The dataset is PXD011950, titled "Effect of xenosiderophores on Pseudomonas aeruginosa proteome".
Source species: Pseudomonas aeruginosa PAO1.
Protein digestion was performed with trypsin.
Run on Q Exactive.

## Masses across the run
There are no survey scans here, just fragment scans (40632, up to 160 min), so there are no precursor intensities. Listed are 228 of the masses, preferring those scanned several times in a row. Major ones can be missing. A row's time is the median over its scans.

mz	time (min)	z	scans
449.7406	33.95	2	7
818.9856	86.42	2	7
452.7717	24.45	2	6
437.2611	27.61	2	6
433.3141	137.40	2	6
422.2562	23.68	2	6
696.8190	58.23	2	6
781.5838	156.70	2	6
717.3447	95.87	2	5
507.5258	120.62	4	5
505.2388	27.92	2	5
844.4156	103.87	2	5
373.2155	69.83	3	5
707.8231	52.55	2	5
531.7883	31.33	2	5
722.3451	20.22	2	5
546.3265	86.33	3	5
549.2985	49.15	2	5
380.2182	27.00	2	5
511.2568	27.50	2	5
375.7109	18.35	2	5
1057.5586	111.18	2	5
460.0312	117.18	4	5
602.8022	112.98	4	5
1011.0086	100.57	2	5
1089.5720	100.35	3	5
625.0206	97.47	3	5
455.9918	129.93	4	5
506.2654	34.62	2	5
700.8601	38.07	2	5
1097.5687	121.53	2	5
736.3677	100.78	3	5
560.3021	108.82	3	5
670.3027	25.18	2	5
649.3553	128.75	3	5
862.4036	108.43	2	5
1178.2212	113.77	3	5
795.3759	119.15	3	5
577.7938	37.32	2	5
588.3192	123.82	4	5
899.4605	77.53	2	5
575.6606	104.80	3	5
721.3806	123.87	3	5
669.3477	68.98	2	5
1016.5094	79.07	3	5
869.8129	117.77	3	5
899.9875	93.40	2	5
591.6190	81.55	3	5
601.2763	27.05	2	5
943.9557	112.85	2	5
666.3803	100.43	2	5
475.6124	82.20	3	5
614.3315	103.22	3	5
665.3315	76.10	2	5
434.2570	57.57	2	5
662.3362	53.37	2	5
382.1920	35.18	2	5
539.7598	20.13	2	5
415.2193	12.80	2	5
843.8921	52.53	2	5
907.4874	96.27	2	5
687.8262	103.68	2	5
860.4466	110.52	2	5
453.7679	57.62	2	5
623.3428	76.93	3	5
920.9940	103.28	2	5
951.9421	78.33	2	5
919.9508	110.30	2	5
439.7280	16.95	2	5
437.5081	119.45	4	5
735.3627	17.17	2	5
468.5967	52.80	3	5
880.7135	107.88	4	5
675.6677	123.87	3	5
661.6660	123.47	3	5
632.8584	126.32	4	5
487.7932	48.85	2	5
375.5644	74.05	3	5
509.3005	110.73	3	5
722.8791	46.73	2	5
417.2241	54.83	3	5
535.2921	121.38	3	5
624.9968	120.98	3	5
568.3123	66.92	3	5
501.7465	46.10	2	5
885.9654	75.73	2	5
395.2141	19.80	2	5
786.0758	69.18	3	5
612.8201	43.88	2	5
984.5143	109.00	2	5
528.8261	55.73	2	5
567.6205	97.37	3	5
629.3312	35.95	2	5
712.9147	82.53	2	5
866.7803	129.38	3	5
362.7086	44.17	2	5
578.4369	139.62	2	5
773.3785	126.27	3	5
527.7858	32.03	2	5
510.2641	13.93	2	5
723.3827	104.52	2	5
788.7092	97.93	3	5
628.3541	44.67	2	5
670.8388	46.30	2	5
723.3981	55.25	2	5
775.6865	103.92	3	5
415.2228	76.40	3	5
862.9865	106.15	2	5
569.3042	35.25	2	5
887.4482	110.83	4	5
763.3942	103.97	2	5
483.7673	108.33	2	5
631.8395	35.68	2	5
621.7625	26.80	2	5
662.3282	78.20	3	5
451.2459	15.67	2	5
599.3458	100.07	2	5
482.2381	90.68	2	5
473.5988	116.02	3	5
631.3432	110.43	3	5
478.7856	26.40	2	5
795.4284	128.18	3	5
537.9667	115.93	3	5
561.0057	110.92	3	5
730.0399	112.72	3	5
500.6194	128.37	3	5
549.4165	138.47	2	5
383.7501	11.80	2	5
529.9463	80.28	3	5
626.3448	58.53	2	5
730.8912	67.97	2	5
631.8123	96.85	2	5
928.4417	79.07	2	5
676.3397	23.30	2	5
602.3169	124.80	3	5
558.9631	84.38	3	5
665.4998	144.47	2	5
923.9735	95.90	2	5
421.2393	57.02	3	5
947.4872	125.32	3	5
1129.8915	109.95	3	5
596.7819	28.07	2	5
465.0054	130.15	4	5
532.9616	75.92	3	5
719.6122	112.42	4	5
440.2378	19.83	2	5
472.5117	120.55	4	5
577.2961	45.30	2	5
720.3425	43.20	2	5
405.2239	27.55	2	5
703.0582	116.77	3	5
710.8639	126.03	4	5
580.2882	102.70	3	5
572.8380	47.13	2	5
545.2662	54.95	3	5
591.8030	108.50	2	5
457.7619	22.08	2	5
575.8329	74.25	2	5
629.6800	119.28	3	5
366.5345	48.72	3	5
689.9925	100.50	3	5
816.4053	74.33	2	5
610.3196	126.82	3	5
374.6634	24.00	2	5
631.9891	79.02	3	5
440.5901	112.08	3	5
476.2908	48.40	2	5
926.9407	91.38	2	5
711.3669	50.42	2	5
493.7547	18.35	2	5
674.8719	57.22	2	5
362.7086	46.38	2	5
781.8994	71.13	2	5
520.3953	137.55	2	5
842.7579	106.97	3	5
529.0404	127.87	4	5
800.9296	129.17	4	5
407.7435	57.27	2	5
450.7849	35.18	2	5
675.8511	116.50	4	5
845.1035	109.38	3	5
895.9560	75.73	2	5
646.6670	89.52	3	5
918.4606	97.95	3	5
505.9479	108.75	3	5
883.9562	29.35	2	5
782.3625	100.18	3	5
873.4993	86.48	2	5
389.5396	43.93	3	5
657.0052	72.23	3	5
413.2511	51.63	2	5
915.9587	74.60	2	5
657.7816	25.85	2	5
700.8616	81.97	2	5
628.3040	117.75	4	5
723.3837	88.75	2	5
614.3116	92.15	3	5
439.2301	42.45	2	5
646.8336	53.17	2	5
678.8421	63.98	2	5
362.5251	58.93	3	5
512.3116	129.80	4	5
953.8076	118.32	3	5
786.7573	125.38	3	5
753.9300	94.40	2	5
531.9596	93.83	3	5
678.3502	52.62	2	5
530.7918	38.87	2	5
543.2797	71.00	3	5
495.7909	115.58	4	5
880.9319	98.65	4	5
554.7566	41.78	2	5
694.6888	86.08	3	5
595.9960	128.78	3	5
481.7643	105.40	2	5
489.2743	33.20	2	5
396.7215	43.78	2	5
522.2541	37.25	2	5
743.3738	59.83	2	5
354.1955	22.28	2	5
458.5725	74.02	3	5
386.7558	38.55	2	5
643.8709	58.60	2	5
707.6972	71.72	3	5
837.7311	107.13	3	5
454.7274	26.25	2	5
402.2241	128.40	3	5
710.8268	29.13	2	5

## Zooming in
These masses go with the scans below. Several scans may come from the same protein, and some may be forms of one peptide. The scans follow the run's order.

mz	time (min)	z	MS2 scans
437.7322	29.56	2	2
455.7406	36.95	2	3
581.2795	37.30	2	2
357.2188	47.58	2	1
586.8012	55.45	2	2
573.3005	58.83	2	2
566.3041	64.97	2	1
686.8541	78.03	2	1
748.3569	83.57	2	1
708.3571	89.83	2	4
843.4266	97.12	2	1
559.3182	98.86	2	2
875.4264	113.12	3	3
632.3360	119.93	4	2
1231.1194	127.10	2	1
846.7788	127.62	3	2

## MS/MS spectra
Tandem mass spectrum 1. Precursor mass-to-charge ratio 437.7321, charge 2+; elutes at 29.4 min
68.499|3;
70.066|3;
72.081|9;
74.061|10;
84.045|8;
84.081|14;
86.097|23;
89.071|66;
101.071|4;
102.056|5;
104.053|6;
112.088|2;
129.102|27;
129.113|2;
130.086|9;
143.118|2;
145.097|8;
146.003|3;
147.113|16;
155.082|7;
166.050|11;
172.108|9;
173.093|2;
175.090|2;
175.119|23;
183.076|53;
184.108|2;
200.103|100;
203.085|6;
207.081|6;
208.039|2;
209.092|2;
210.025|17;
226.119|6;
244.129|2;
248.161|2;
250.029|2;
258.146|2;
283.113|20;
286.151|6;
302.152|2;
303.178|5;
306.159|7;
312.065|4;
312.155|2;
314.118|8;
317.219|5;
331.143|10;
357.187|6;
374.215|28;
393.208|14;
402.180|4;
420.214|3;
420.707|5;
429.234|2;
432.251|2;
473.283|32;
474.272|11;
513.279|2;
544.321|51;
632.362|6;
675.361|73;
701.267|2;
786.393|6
Peak labels:
72.081: imm V
84.045: imm Q-NH3
101.071: imm Q
104.053: imm M
112.088: imm R-NH3
129.113: imm R
172.108: a2
175.090: int MA-CO
175.119: y1
183.076: b2-NH3
200.103: b2
203.085: int MA
286.151: y2-NH3
302.152: int MAV
303.178: y2
314.118: b3-NH3
331.143: b3
357.187: y3-NH3
374.215: y3
402.180: b4
473.283: y4
544.321: y5
675.361: y6
786.393: y7-NH3
Sequence: AQMAVAQR (prob. 99%)

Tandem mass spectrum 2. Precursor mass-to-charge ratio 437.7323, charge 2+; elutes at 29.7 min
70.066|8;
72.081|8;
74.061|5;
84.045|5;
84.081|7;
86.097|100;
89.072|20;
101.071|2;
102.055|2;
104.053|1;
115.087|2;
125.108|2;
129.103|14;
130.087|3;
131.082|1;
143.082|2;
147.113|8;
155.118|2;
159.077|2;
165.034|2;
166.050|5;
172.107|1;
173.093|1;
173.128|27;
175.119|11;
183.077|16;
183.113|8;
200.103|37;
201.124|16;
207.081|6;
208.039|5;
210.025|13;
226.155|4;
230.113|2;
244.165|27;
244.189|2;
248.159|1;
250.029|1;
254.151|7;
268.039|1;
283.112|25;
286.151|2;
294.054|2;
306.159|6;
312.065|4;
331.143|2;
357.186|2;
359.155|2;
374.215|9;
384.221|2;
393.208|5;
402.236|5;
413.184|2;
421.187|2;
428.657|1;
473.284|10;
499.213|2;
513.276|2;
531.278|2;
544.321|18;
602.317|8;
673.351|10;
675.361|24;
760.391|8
The same precursor as scan 1 and at about the same time. The peaks in common include that scan's b2, b3, y1, y3, y4, y5 and y6.
Peak labels:
72.081: imm V
84.045: imm Q-NH3
101.071: imm Q
104.053: imm M
172.107: a2
175.119: y1
183.077: b2-NH3
200.103: b2
286.151: y2-NH3
331.143: b3
357.186: y3-NH3
374.215: y3
473.284: y4
544.321: y5
675.361: y6
Sequence: AQMAVAQR (prob. 99%)
Further peaks fit a co-eluting peptide: LSAAEGTPK (2+, m/z 437.24): y1 147.113, b2 201.124, y2 244.165, y4 402.236, y5 531.278, y6 602.317, y7 673.351

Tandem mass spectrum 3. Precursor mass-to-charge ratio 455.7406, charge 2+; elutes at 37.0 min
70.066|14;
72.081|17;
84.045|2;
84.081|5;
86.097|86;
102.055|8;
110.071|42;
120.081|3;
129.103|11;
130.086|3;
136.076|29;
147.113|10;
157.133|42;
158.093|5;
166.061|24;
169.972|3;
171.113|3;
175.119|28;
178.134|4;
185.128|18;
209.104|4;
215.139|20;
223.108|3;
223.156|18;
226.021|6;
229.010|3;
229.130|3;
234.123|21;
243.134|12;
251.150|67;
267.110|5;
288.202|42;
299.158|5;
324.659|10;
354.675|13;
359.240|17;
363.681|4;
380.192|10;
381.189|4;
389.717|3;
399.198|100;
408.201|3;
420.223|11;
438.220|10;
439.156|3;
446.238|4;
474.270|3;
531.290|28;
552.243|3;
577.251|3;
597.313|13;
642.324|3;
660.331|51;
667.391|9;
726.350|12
Peak labels:
84.045: imm E-H2O
86.097: imm L/I
102.055: imm E
110.071: imm H
157.133: int LA-CO
158.093: y1-NH3
175.119: y1
185.128: int LA
223.156: a2
229.130: y2-NH3
251.150: b2
267.110: int HE
359.240: y3
380.192: b3
399.198: y7 2+
439.156: int HEGD
474.270: y4
531.290: y5
552.243: b5
642.324: y6-H2O
660.331: y6
Sequence: LHEGDLAR (prob. 99%)

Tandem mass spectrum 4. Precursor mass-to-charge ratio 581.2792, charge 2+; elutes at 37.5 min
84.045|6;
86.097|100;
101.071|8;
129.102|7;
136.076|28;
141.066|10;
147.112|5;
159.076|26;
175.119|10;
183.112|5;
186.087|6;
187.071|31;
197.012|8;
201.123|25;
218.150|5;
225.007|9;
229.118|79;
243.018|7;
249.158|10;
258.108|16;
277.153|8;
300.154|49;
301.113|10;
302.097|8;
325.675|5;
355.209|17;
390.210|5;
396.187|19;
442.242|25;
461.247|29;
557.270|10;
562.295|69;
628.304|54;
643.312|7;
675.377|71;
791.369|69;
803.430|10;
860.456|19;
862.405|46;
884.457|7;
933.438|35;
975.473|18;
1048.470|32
Peak labels:
86.097: imm L/I
129.102: y1-H2O
136.076: imm Y
147.112: y1
159.076: int DA-CO
187.071: int DA
201.123: a2
218.150: y2
229.118: b2
258.108: int DAA
300.154: b3
355.209: y3
396.187: y7 2+
442.242: y4
557.270: y5
628.304: y6
791.369: y7
862.405: y8
933.438: y9
1048.470: y10
Sequence: IDAAYADSHAK (prob. 99%)

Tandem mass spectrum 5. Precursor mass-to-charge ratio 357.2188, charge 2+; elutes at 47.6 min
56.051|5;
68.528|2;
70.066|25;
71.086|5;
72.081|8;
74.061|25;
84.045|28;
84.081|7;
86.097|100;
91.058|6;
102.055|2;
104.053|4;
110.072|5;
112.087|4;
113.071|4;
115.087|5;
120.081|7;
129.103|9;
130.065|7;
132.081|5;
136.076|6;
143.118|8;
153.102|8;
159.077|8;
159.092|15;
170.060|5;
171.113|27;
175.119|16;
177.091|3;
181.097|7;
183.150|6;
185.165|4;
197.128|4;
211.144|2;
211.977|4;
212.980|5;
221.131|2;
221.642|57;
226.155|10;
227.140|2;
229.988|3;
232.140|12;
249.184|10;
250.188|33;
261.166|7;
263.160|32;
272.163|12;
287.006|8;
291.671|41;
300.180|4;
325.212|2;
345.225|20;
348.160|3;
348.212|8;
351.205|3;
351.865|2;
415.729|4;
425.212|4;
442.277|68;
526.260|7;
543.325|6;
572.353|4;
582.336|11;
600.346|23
Peak labels:
70.066: imm P
74.061: imm T
86.097: imm L/I
112.087: imm R-NH3
143.118: a2
153.102: b2-H2O
159.077: int GT
171.113: b2
175.119: y1
183.150: int PL-CO
211.144: int PL
221.642: y4 2+
232.140: y2
263.160: y5-H2O 2+
272.163: b3
291.671: y6-H2O 2+
345.225: y3
348.212: parent-H2O 2+
351.205: b4-H2O
442.277: y4
543.325: y5
582.336: y6-H2O
600.346: y6
Sequence: LGTPLGR (prob. 90%); LGTPIGR (prob. 10%)

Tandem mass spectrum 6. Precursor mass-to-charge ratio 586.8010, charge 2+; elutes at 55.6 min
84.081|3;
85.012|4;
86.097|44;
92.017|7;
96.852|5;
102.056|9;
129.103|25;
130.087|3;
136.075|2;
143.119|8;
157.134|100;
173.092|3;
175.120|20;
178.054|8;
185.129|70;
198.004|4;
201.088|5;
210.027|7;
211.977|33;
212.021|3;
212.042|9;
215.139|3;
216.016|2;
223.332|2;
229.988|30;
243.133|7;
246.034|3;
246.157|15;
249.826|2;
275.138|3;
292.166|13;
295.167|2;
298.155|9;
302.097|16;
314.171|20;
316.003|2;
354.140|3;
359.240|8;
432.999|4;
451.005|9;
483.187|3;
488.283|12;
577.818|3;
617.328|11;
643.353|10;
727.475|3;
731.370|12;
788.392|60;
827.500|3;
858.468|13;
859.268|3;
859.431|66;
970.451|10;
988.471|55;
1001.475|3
Peak labels:
86.097: imm L/I
102.056: imm E
157.134: a2
173.092: int EA-CO
175.120: y1
185.129: b2
201.088: int EA
215.139: int LE-CO
243.133: int LE
246.157: y2
314.171: b3
359.240: y3
488.283: y4
617.328: y5
731.370: y6
788.392: y7
859.431: y8
970.451: y9-H2O
988.471: y9
Sequence: ALEAGNEELAR (prob. 99%)

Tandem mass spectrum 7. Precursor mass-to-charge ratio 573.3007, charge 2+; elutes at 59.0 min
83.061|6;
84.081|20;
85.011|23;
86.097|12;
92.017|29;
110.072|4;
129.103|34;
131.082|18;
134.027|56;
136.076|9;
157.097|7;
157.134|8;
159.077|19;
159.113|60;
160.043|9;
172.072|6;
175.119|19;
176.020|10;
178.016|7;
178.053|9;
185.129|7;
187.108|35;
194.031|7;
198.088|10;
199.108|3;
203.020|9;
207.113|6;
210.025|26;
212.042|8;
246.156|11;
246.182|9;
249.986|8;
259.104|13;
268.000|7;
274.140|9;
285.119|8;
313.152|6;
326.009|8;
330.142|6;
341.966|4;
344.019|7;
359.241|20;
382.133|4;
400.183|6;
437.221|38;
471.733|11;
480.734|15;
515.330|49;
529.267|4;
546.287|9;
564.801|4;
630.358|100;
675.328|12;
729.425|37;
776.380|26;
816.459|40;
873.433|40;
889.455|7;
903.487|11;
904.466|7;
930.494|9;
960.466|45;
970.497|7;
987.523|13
Peak labels:
86.097: imm L/I
131.082: a2
159.077: b2
175.119: y1
198.088: b3-H2O
246.156: y2
259.104: int SGN
330.142: b4
359.241: y3
515.330: y5
529.267: y11-NH3 2+
630.358: y6
729.425: y7
816.459: y8
930.494: y9
970.497: y10-NH3
987.523: y10
Sequence: ASGNSVDGVLAR (prob. 99%)
Further peaks fit a co-eluting peptide: SVSPTEELER (2+, m/z 573.79): b2 187.108, b3 274.140, y4 546.287, y5 675.328, y6 776.380, y7 873.433, y8 960.466

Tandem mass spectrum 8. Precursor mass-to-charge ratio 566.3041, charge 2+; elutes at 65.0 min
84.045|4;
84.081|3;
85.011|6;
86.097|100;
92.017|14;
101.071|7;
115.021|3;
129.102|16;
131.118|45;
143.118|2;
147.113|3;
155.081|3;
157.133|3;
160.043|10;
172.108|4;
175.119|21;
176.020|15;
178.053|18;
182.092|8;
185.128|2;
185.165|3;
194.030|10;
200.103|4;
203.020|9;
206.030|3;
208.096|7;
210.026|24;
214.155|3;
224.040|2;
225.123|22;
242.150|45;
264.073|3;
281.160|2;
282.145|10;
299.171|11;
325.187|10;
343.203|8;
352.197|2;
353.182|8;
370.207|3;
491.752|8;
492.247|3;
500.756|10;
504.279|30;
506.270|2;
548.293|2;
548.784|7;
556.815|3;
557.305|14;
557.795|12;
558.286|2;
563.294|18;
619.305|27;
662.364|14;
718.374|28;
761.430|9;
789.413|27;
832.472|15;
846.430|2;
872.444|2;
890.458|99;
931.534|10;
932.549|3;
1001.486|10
Peak labels:
84.045: imm E-H2O
86.097: imm L/I
101.071: imm Q
175.119: y1
214.155: a2
225.123: b2-NH3
242.150: b2
325.187: b3-H2O
500.756: y9-H2O 2+
504.279: y4
557.305: parent-H2O 2+
557.795: parent-NH3 2+
619.305: y5
718.374: y6
789.413: y7
872.444: y8-H2O
890.458: y8
1001.486: y9-NH3
Sequence: LQTAVDSLER (prob. 99%)

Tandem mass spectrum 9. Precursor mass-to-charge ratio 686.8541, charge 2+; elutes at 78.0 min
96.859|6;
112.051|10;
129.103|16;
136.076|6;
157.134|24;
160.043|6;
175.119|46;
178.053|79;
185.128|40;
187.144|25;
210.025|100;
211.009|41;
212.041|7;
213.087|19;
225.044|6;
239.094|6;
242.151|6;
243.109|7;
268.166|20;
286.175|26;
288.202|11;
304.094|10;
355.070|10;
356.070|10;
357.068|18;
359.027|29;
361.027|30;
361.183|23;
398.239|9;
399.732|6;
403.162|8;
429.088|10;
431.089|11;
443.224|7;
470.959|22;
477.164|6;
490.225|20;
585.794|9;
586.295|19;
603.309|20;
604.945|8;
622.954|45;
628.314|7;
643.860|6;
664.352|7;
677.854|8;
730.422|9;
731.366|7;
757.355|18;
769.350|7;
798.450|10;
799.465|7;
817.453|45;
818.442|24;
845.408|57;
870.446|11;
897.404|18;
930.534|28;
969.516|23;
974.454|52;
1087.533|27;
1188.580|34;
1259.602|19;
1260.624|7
Peak labels:
157.134: a2
175.119: y1
185.128: b2
268.166: b3-H2O
286.175: b3
361.183: y3
490.225: y4
585.794: y10-H2O 2+
603.309: y5
677.854: parent-H2O 2+
731.366: y6
845.408: y7
974.454: y8
1087.533: y9
1188.580: y10
Sequence: IATLENQLEGER (prob. 99%)

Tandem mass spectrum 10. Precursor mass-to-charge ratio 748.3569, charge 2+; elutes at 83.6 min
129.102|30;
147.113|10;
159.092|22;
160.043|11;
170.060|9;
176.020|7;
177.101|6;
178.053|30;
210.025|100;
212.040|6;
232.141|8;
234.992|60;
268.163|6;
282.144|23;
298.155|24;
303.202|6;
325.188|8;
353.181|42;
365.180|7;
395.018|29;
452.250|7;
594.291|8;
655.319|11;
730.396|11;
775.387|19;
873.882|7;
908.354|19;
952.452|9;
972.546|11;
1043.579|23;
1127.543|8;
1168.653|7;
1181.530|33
Peak labels:
129.102: y1-H2O
147.113: y1
159.092: imm W
298.155: b2-NH3
365.180: y3
594.291: y5
655.319: y12 2+
952.452: y9
1181.530: y11
Sequence: WKNDGGMLTQMSK (prob. 99%)

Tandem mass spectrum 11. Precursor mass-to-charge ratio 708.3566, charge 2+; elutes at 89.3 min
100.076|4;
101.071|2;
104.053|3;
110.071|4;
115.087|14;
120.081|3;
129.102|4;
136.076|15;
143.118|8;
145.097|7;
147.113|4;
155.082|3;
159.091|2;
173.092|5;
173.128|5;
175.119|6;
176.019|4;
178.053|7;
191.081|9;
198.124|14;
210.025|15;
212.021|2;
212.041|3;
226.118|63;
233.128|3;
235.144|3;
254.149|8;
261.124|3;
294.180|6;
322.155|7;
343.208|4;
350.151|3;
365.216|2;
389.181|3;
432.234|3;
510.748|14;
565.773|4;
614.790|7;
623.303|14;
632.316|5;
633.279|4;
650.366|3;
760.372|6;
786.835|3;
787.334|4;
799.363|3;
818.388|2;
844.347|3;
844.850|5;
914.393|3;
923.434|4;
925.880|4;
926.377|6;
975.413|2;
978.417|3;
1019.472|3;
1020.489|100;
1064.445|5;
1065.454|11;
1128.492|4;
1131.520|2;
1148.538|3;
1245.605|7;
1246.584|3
Peak labels:
101.071: imm Q
136.076: imm Y
143.118: a2
159.091: imm W
175.119: y1
198.124: int PQ-CO
226.118: int PQ
233.128: int PY-CO
261.124: int PY
389.181: int QPY
432.234: y3
510.748: y8 2+
565.773: y9-H2O 2+
614.790: y10-NH3 2+
623.303: y10 2+
632.316: y5
760.372: y6
923.434: y7
1020.489: y8
1131.520: y9-NH3
1148.538: y9
1245.605: y10
Sequence: GIPQPYQAEAWR (prob. 99%)

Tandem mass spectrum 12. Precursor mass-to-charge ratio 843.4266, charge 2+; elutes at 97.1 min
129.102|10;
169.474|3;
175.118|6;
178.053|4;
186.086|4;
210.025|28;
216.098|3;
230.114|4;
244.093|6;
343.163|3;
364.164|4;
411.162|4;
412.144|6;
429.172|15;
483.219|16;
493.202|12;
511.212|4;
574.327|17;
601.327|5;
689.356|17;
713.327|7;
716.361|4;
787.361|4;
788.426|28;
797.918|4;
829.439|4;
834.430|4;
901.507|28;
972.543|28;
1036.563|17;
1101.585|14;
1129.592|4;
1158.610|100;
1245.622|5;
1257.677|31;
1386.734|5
Peak labels:
175.118: y1
186.086: b3
216.098: int SQ
244.093: int NE
343.163: int NEV
411.162: b5-H2O
412.144: b5-NH3
429.172: b5
511.212: b6-NH3
574.327: y5
689.356: y6
788.426: y7
901.507: y8
972.543: y9
1101.585: y10
1158.610: y11
1257.677: y12
Sequence: GGANEVGEAIVDSQALR (prob. 99%)

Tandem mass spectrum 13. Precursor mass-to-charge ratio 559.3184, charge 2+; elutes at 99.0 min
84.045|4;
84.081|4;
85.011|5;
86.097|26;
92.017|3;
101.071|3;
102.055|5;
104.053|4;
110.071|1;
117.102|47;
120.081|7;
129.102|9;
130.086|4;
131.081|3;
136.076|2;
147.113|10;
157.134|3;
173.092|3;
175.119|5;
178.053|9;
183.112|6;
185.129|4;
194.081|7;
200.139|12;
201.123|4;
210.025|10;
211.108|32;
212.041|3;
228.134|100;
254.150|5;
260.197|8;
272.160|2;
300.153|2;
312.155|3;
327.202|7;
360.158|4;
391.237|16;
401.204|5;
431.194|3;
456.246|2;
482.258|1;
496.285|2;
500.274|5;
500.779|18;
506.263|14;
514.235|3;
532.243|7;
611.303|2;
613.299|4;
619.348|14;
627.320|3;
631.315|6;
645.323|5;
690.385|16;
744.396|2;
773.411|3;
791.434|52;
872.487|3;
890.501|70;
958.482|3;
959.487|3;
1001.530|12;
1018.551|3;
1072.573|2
Peak labels:
84.045: imm Q-NH3
84.081: imm K-NH3
86.097: imm L/I
101.071: imm Q
104.053: imm M
129.102: y1-H2O
130.086: y1-NH3
147.113: y1
157.134: int AL-CO
173.092: int TA
183.112: int VT-H2O
185.129: int AL
200.139: a2
201.123: int VT
211.108: b2-NH3
228.134: b2
254.150: int VTA-H2O
260.197: y2
272.160: int VTA
300.153: int ALD
327.202: b3
360.158: int LDM
391.237: y3
401.204: int TALD
431.194: int ALDM
482.258: b5-NH3
500.779: y9-H2O 2+
506.263: y4
619.348: y5
690.385: y6
791.434: y7
872.487: y8-H2O
890.501: y8
1001.530: y9-NH3
1018.551: y9
Sequence: VQVTALDMLK (prob. 99%)

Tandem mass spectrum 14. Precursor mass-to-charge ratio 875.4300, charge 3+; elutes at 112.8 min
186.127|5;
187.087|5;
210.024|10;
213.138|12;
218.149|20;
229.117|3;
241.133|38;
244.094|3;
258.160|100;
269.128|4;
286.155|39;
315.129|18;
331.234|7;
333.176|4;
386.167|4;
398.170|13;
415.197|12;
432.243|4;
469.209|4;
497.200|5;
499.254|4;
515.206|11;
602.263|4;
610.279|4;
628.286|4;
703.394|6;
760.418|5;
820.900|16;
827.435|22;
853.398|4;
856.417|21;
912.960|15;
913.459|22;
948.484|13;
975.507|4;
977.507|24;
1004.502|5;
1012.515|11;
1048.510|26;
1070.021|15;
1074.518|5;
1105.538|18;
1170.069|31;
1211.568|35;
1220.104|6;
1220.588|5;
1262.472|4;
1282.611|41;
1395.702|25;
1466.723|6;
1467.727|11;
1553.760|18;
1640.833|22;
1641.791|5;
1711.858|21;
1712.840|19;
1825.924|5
Peak labels:
218.149: y2
229.117: int VE
244.094: int DQ
258.160: a2
286.155: b2
315.129: int ADQ
331.234: y3
386.167: int ADQA
415.197: b3
703.394: y6
760.418: y7
820.900: y15 2+
856.417: y16 2+
912.960: y17 2+
913.459: y17 2+ isotope
948.484: y18 2+
1012.515: y19 2+
1048.510: y9
1070.021: y20 2+
1105.538: y21 2+
1170.069: y22 2+
1211.568: y10
1282.611: y11
1395.702: y12
1466.723: y13
1553.760: y14
Sequence: WVEADQALASSALAYC(cam)QGKEDLAK (prob. 99%)

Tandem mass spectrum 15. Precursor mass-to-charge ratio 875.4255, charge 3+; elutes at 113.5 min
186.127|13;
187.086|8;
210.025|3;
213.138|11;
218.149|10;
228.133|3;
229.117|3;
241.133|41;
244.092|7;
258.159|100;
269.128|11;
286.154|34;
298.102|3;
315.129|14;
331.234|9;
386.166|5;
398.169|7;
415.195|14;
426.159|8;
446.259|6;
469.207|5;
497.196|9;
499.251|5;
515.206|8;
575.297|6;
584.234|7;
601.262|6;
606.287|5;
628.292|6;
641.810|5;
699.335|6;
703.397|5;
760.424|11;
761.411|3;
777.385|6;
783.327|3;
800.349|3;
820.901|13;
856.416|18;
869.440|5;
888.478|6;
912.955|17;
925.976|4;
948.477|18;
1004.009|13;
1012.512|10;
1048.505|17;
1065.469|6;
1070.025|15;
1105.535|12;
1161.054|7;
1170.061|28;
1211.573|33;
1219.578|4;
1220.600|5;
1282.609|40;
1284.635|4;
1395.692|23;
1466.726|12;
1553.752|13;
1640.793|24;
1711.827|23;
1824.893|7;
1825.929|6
Same precursor as scan 14. Shared peaks include that scan's y15 2+, y16 2+, y17 2+, y18 2+, y19 2+, y20 2+, y21 2+ and y22 2+.
Peak labels:
218.149: y2
229.117: int VE
244.092: int DQ
258.159: a2
286.154: b2
315.129: int ADQ
331.234: y3
386.166: int ADQA
415.195: b3
446.259: y4
575.297: y5
601.262: b5
606.287: y10 2+
641.810: y11 2+
703.397: y6
760.424: y7
777.385: y14 2+
783.327: b7-NH3
800.349: b7
820.901: y15 2+
856.416: y16 2+
888.478: y8
912.955: y17 2+
948.477: y18 2+
1004.009: y19-NH3 2+
1012.512: y19 2+
1048.505: y9
1070.025: y20 2+
1105.535: y21 2+
1161.054: y22-H2O 2+
1170.061: y22 2+
1211.573: y10
1219.578: y23 2+
1282.609: y11
1395.692: y12
1466.726: y13
1553.752: y14
1640.793: y15
1711.827: y16
1824.893: y17
Sequence: WVEADQALASSALAYC(cam)QGKEDLAK (prob. 99%)

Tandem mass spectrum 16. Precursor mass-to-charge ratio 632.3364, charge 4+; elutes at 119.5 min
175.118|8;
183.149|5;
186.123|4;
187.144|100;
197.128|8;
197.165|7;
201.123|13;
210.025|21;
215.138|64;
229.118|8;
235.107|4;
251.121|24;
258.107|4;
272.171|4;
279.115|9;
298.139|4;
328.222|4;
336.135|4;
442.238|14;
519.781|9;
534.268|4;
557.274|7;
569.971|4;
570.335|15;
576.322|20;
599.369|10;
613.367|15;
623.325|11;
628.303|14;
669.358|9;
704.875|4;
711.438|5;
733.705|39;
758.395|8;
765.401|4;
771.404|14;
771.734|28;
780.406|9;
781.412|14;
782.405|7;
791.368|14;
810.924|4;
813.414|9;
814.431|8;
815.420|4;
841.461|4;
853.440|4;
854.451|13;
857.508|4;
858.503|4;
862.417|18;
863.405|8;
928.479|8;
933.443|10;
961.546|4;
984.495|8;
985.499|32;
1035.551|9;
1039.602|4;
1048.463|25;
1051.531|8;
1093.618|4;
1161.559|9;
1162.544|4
Relative to scan 4, the neutral mass is about 1364.77 Da heavier. Shared peaks include that scan's y4, y5, y6, y7, y8, y9 and y10.
Peak labels:
186.123: int GK
187.144: a2
197.128: b2-H2O
201.123: y2-NH3
215.138: b2
229.118: int DL
235.107: int AY
258.107: int EQ
298.139: int PAE
328.222: b3
442.238: y4
557.274: y5
628.303: y6
733.705: y21 3+
771.404: y22 3+
771.734: y22 3+ isotope
791.368: y7
862.417: y8
933.443: y9
1048.463: y10
1051.531: y20 2+
1161.559: y11
Sequence: TLLPAEQKDLAGKIDAAYADSHAK (prob. 90%)

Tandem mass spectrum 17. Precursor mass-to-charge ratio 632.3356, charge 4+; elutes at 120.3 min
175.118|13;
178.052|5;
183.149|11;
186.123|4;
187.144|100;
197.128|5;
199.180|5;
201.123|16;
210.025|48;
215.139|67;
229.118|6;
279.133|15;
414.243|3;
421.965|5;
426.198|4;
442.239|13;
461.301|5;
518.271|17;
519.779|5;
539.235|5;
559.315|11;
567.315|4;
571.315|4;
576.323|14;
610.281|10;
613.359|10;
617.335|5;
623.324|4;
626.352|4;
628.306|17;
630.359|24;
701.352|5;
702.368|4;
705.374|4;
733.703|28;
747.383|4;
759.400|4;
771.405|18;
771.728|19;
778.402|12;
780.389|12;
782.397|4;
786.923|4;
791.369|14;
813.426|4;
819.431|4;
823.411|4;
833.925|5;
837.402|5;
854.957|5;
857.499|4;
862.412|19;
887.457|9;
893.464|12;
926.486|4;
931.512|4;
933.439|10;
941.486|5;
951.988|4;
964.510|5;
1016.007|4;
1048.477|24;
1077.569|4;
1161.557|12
Same precursor as scan 16. Shared peaks include that scan's y6, y7, y8, y9, y10, y11, y21 3+ and y22 3+.
Peak labels:
186.123: int GK
187.144: a2
197.128: b2-H2O
201.123: y2-NH3
215.139: b2
229.118: int DL
279.133: y5 2+
426.198: int PAEQ
442.239: y4
628.306: y6
701.352: y20 3+
733.703: y21 3+
771.405: y22 3+
791.369: y7
823.411: y16 2+
862.412: y8
887.457: y17 2+
933.439: y9
941.486: b18-NH3 2+
1016.007: y19 2+
1048.477: y10
1077.569: b21-H2O 2+
1161.557: y11
Sequence: TLLPAEQKDLAGKIDAAYADSHAK (prob. 99%)

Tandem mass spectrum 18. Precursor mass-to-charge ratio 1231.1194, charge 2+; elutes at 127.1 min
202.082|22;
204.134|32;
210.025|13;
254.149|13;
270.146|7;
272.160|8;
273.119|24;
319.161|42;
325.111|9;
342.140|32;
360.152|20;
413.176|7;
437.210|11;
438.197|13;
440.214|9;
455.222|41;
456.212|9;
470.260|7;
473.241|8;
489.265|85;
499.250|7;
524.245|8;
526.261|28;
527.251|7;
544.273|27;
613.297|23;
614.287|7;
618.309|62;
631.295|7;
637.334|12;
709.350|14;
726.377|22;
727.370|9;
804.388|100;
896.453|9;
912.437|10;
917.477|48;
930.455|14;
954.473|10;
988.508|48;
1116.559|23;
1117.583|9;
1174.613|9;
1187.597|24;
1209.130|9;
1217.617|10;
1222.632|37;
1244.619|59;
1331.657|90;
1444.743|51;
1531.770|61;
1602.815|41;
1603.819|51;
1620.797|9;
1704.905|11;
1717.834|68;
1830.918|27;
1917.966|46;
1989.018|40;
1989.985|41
Peak labels:
202.082: b2
204.134: y2
254.149: int ASL-H2O
272.160: int ASL
273.119: b3
319.161: y3
342.140: b4-H2O
360.152: b4
455.222: b5-H2O
456.212: b5-NH3
473.241: b5
489.265: y5
526.261: b6-H2O
527.251: b6-NH3
544.273: b6
613.297: b7-H2O
618.309: y6
631.295: b7
726.377: b8-H2O
727.370: b8-NH3
804.388: y7
912.437: b10-H2O
917.477: y8
930.455: b10
988.508: y9
1116.559: y10
1187.597: y11
1244.619: y12
1331.657: y13
1444.743: y14
1531.770: y15
1602.815: y16
1603.819: y16 isotope
1717.834: y17
1830.918: y18
1917.966: y19
Sequence: SNASLASLDASLSGAQALWEGIDGK (prob. 99%)

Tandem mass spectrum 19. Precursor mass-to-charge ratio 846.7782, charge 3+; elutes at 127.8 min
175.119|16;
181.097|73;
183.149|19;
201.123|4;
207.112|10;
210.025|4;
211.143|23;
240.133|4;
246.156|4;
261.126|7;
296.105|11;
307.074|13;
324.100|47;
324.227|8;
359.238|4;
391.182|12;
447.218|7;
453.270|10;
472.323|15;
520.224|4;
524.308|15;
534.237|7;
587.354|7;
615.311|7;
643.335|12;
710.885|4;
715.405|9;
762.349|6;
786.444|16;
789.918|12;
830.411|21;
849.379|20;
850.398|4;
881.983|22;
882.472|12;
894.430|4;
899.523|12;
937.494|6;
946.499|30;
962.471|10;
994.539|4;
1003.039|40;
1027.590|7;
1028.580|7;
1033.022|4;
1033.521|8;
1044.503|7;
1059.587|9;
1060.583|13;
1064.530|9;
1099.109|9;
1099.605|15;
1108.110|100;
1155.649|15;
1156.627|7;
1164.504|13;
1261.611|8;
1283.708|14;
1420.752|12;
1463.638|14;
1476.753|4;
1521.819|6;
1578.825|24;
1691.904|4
Peak labels:
175.119: y1
183.149: int PL-CO
211.143: int PL
246.156: y2
296.105: a2
324.100: b2
324.227: int PLL
359.238: y3
453.270: int PLLE
472.323: y4
524.308: int PLLEA
534.237: b4
587.354: y5
710.885: y12 2+
715.405: y6
786.444: y7
789.918: y14 2+
881.983: y16 2+
899.523: y8
937.494: y17-H2O 2+
946.499: y17 2+
994.539: y18-NH3 2+
1003.039: y18 2+
1027.590: y9
1059.587: y19 2+
1099.109: y20-H2O 2+
1099.605: y20-NH3 2+
1108.110: y20 2+
1155.649: y10
1283.708: y11
1420.752: y12
1521.819: y13
1578.825: y14
1691.904: y15
Sequence: YC(cam)PLLEAIGTHQQQLAQDILAR (prob. 99%)

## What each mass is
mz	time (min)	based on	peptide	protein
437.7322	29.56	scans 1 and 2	AQMAVAQR	PspA/IM30 family protein (Q9HXR1)
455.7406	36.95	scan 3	LHEGDLAR	Imelysin-like domain-containing protein (Q9HW30)
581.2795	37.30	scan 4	IDAAYADSHAK	Imelysin-like domain-containing protein (Q9HW30)
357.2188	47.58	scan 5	LGTPLGR	Imelysin-like domain-containing protein (Q9HW30)
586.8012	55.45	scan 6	ALEAGNEELAR	PspA/IM30 family protein (Q9HXR1)
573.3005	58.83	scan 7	ASGNSVDGVLAR	PspA/IM30 family protein (Q9HXR1)
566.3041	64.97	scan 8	LQTAVDSLER	PspA/IM30 family protein (Q9HXR1)
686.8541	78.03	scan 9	IATLENQLEGER	PspA/IM30 family protein (Q9HXR1)
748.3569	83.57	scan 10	WKNDGGMLTQMSK	Imelysin-like domain-containing protein (Q9HW30)
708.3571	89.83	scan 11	GIPQPYQAEAWR	Imelysin-like domain-containing protein (Q9HW30)
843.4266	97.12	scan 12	GGANEVGEAIVDSQALR	PspA/IM30 family protein (Q9HXR1)
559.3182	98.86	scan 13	VQVTALDMLK	Imelysin-like domain-containing protein (Q9HW30)
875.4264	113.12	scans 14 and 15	WVEADQALASSALAYC(cam)QGKEDLAK	Imelysin-like domain-containing protein (Q9HW30)
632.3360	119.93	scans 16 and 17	TLLPAEQKDLAGKIDAAYADSHAK	Imelysin-like domain-containing protein (Q9HW30)
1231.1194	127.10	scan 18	SNASLASLDASLSGAQALWEGIDGK	Imelysin-like domain-containing protein (Q9HW30)
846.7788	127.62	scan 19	YC(cam)PLLEAIGTHQQQLAQDILAR	Imelysin-like domain-containing protein (Q9HW30)

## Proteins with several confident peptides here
- Scans 1, 2, 6, 7, 8, 9 and 12: 6 peptides of PspA/IM30 family protein (PA3731, Q9HXR1). These scans cover residues 13-29, 80-90, 96-107, 150-157, 165-174 and 213-224 of its 231 residues.
- Scans 3, 4, 5, 10, 11, 13, 14, 15, 16, 17, 18 and 19: 10 peptides of Imelysin-like domain-containing protein (PA4372, Q9HW30). These scans cover residues 43-66, 160-194, 213-222, 225-231, 235-271, 275-298 and 333-340 of its 354 residues.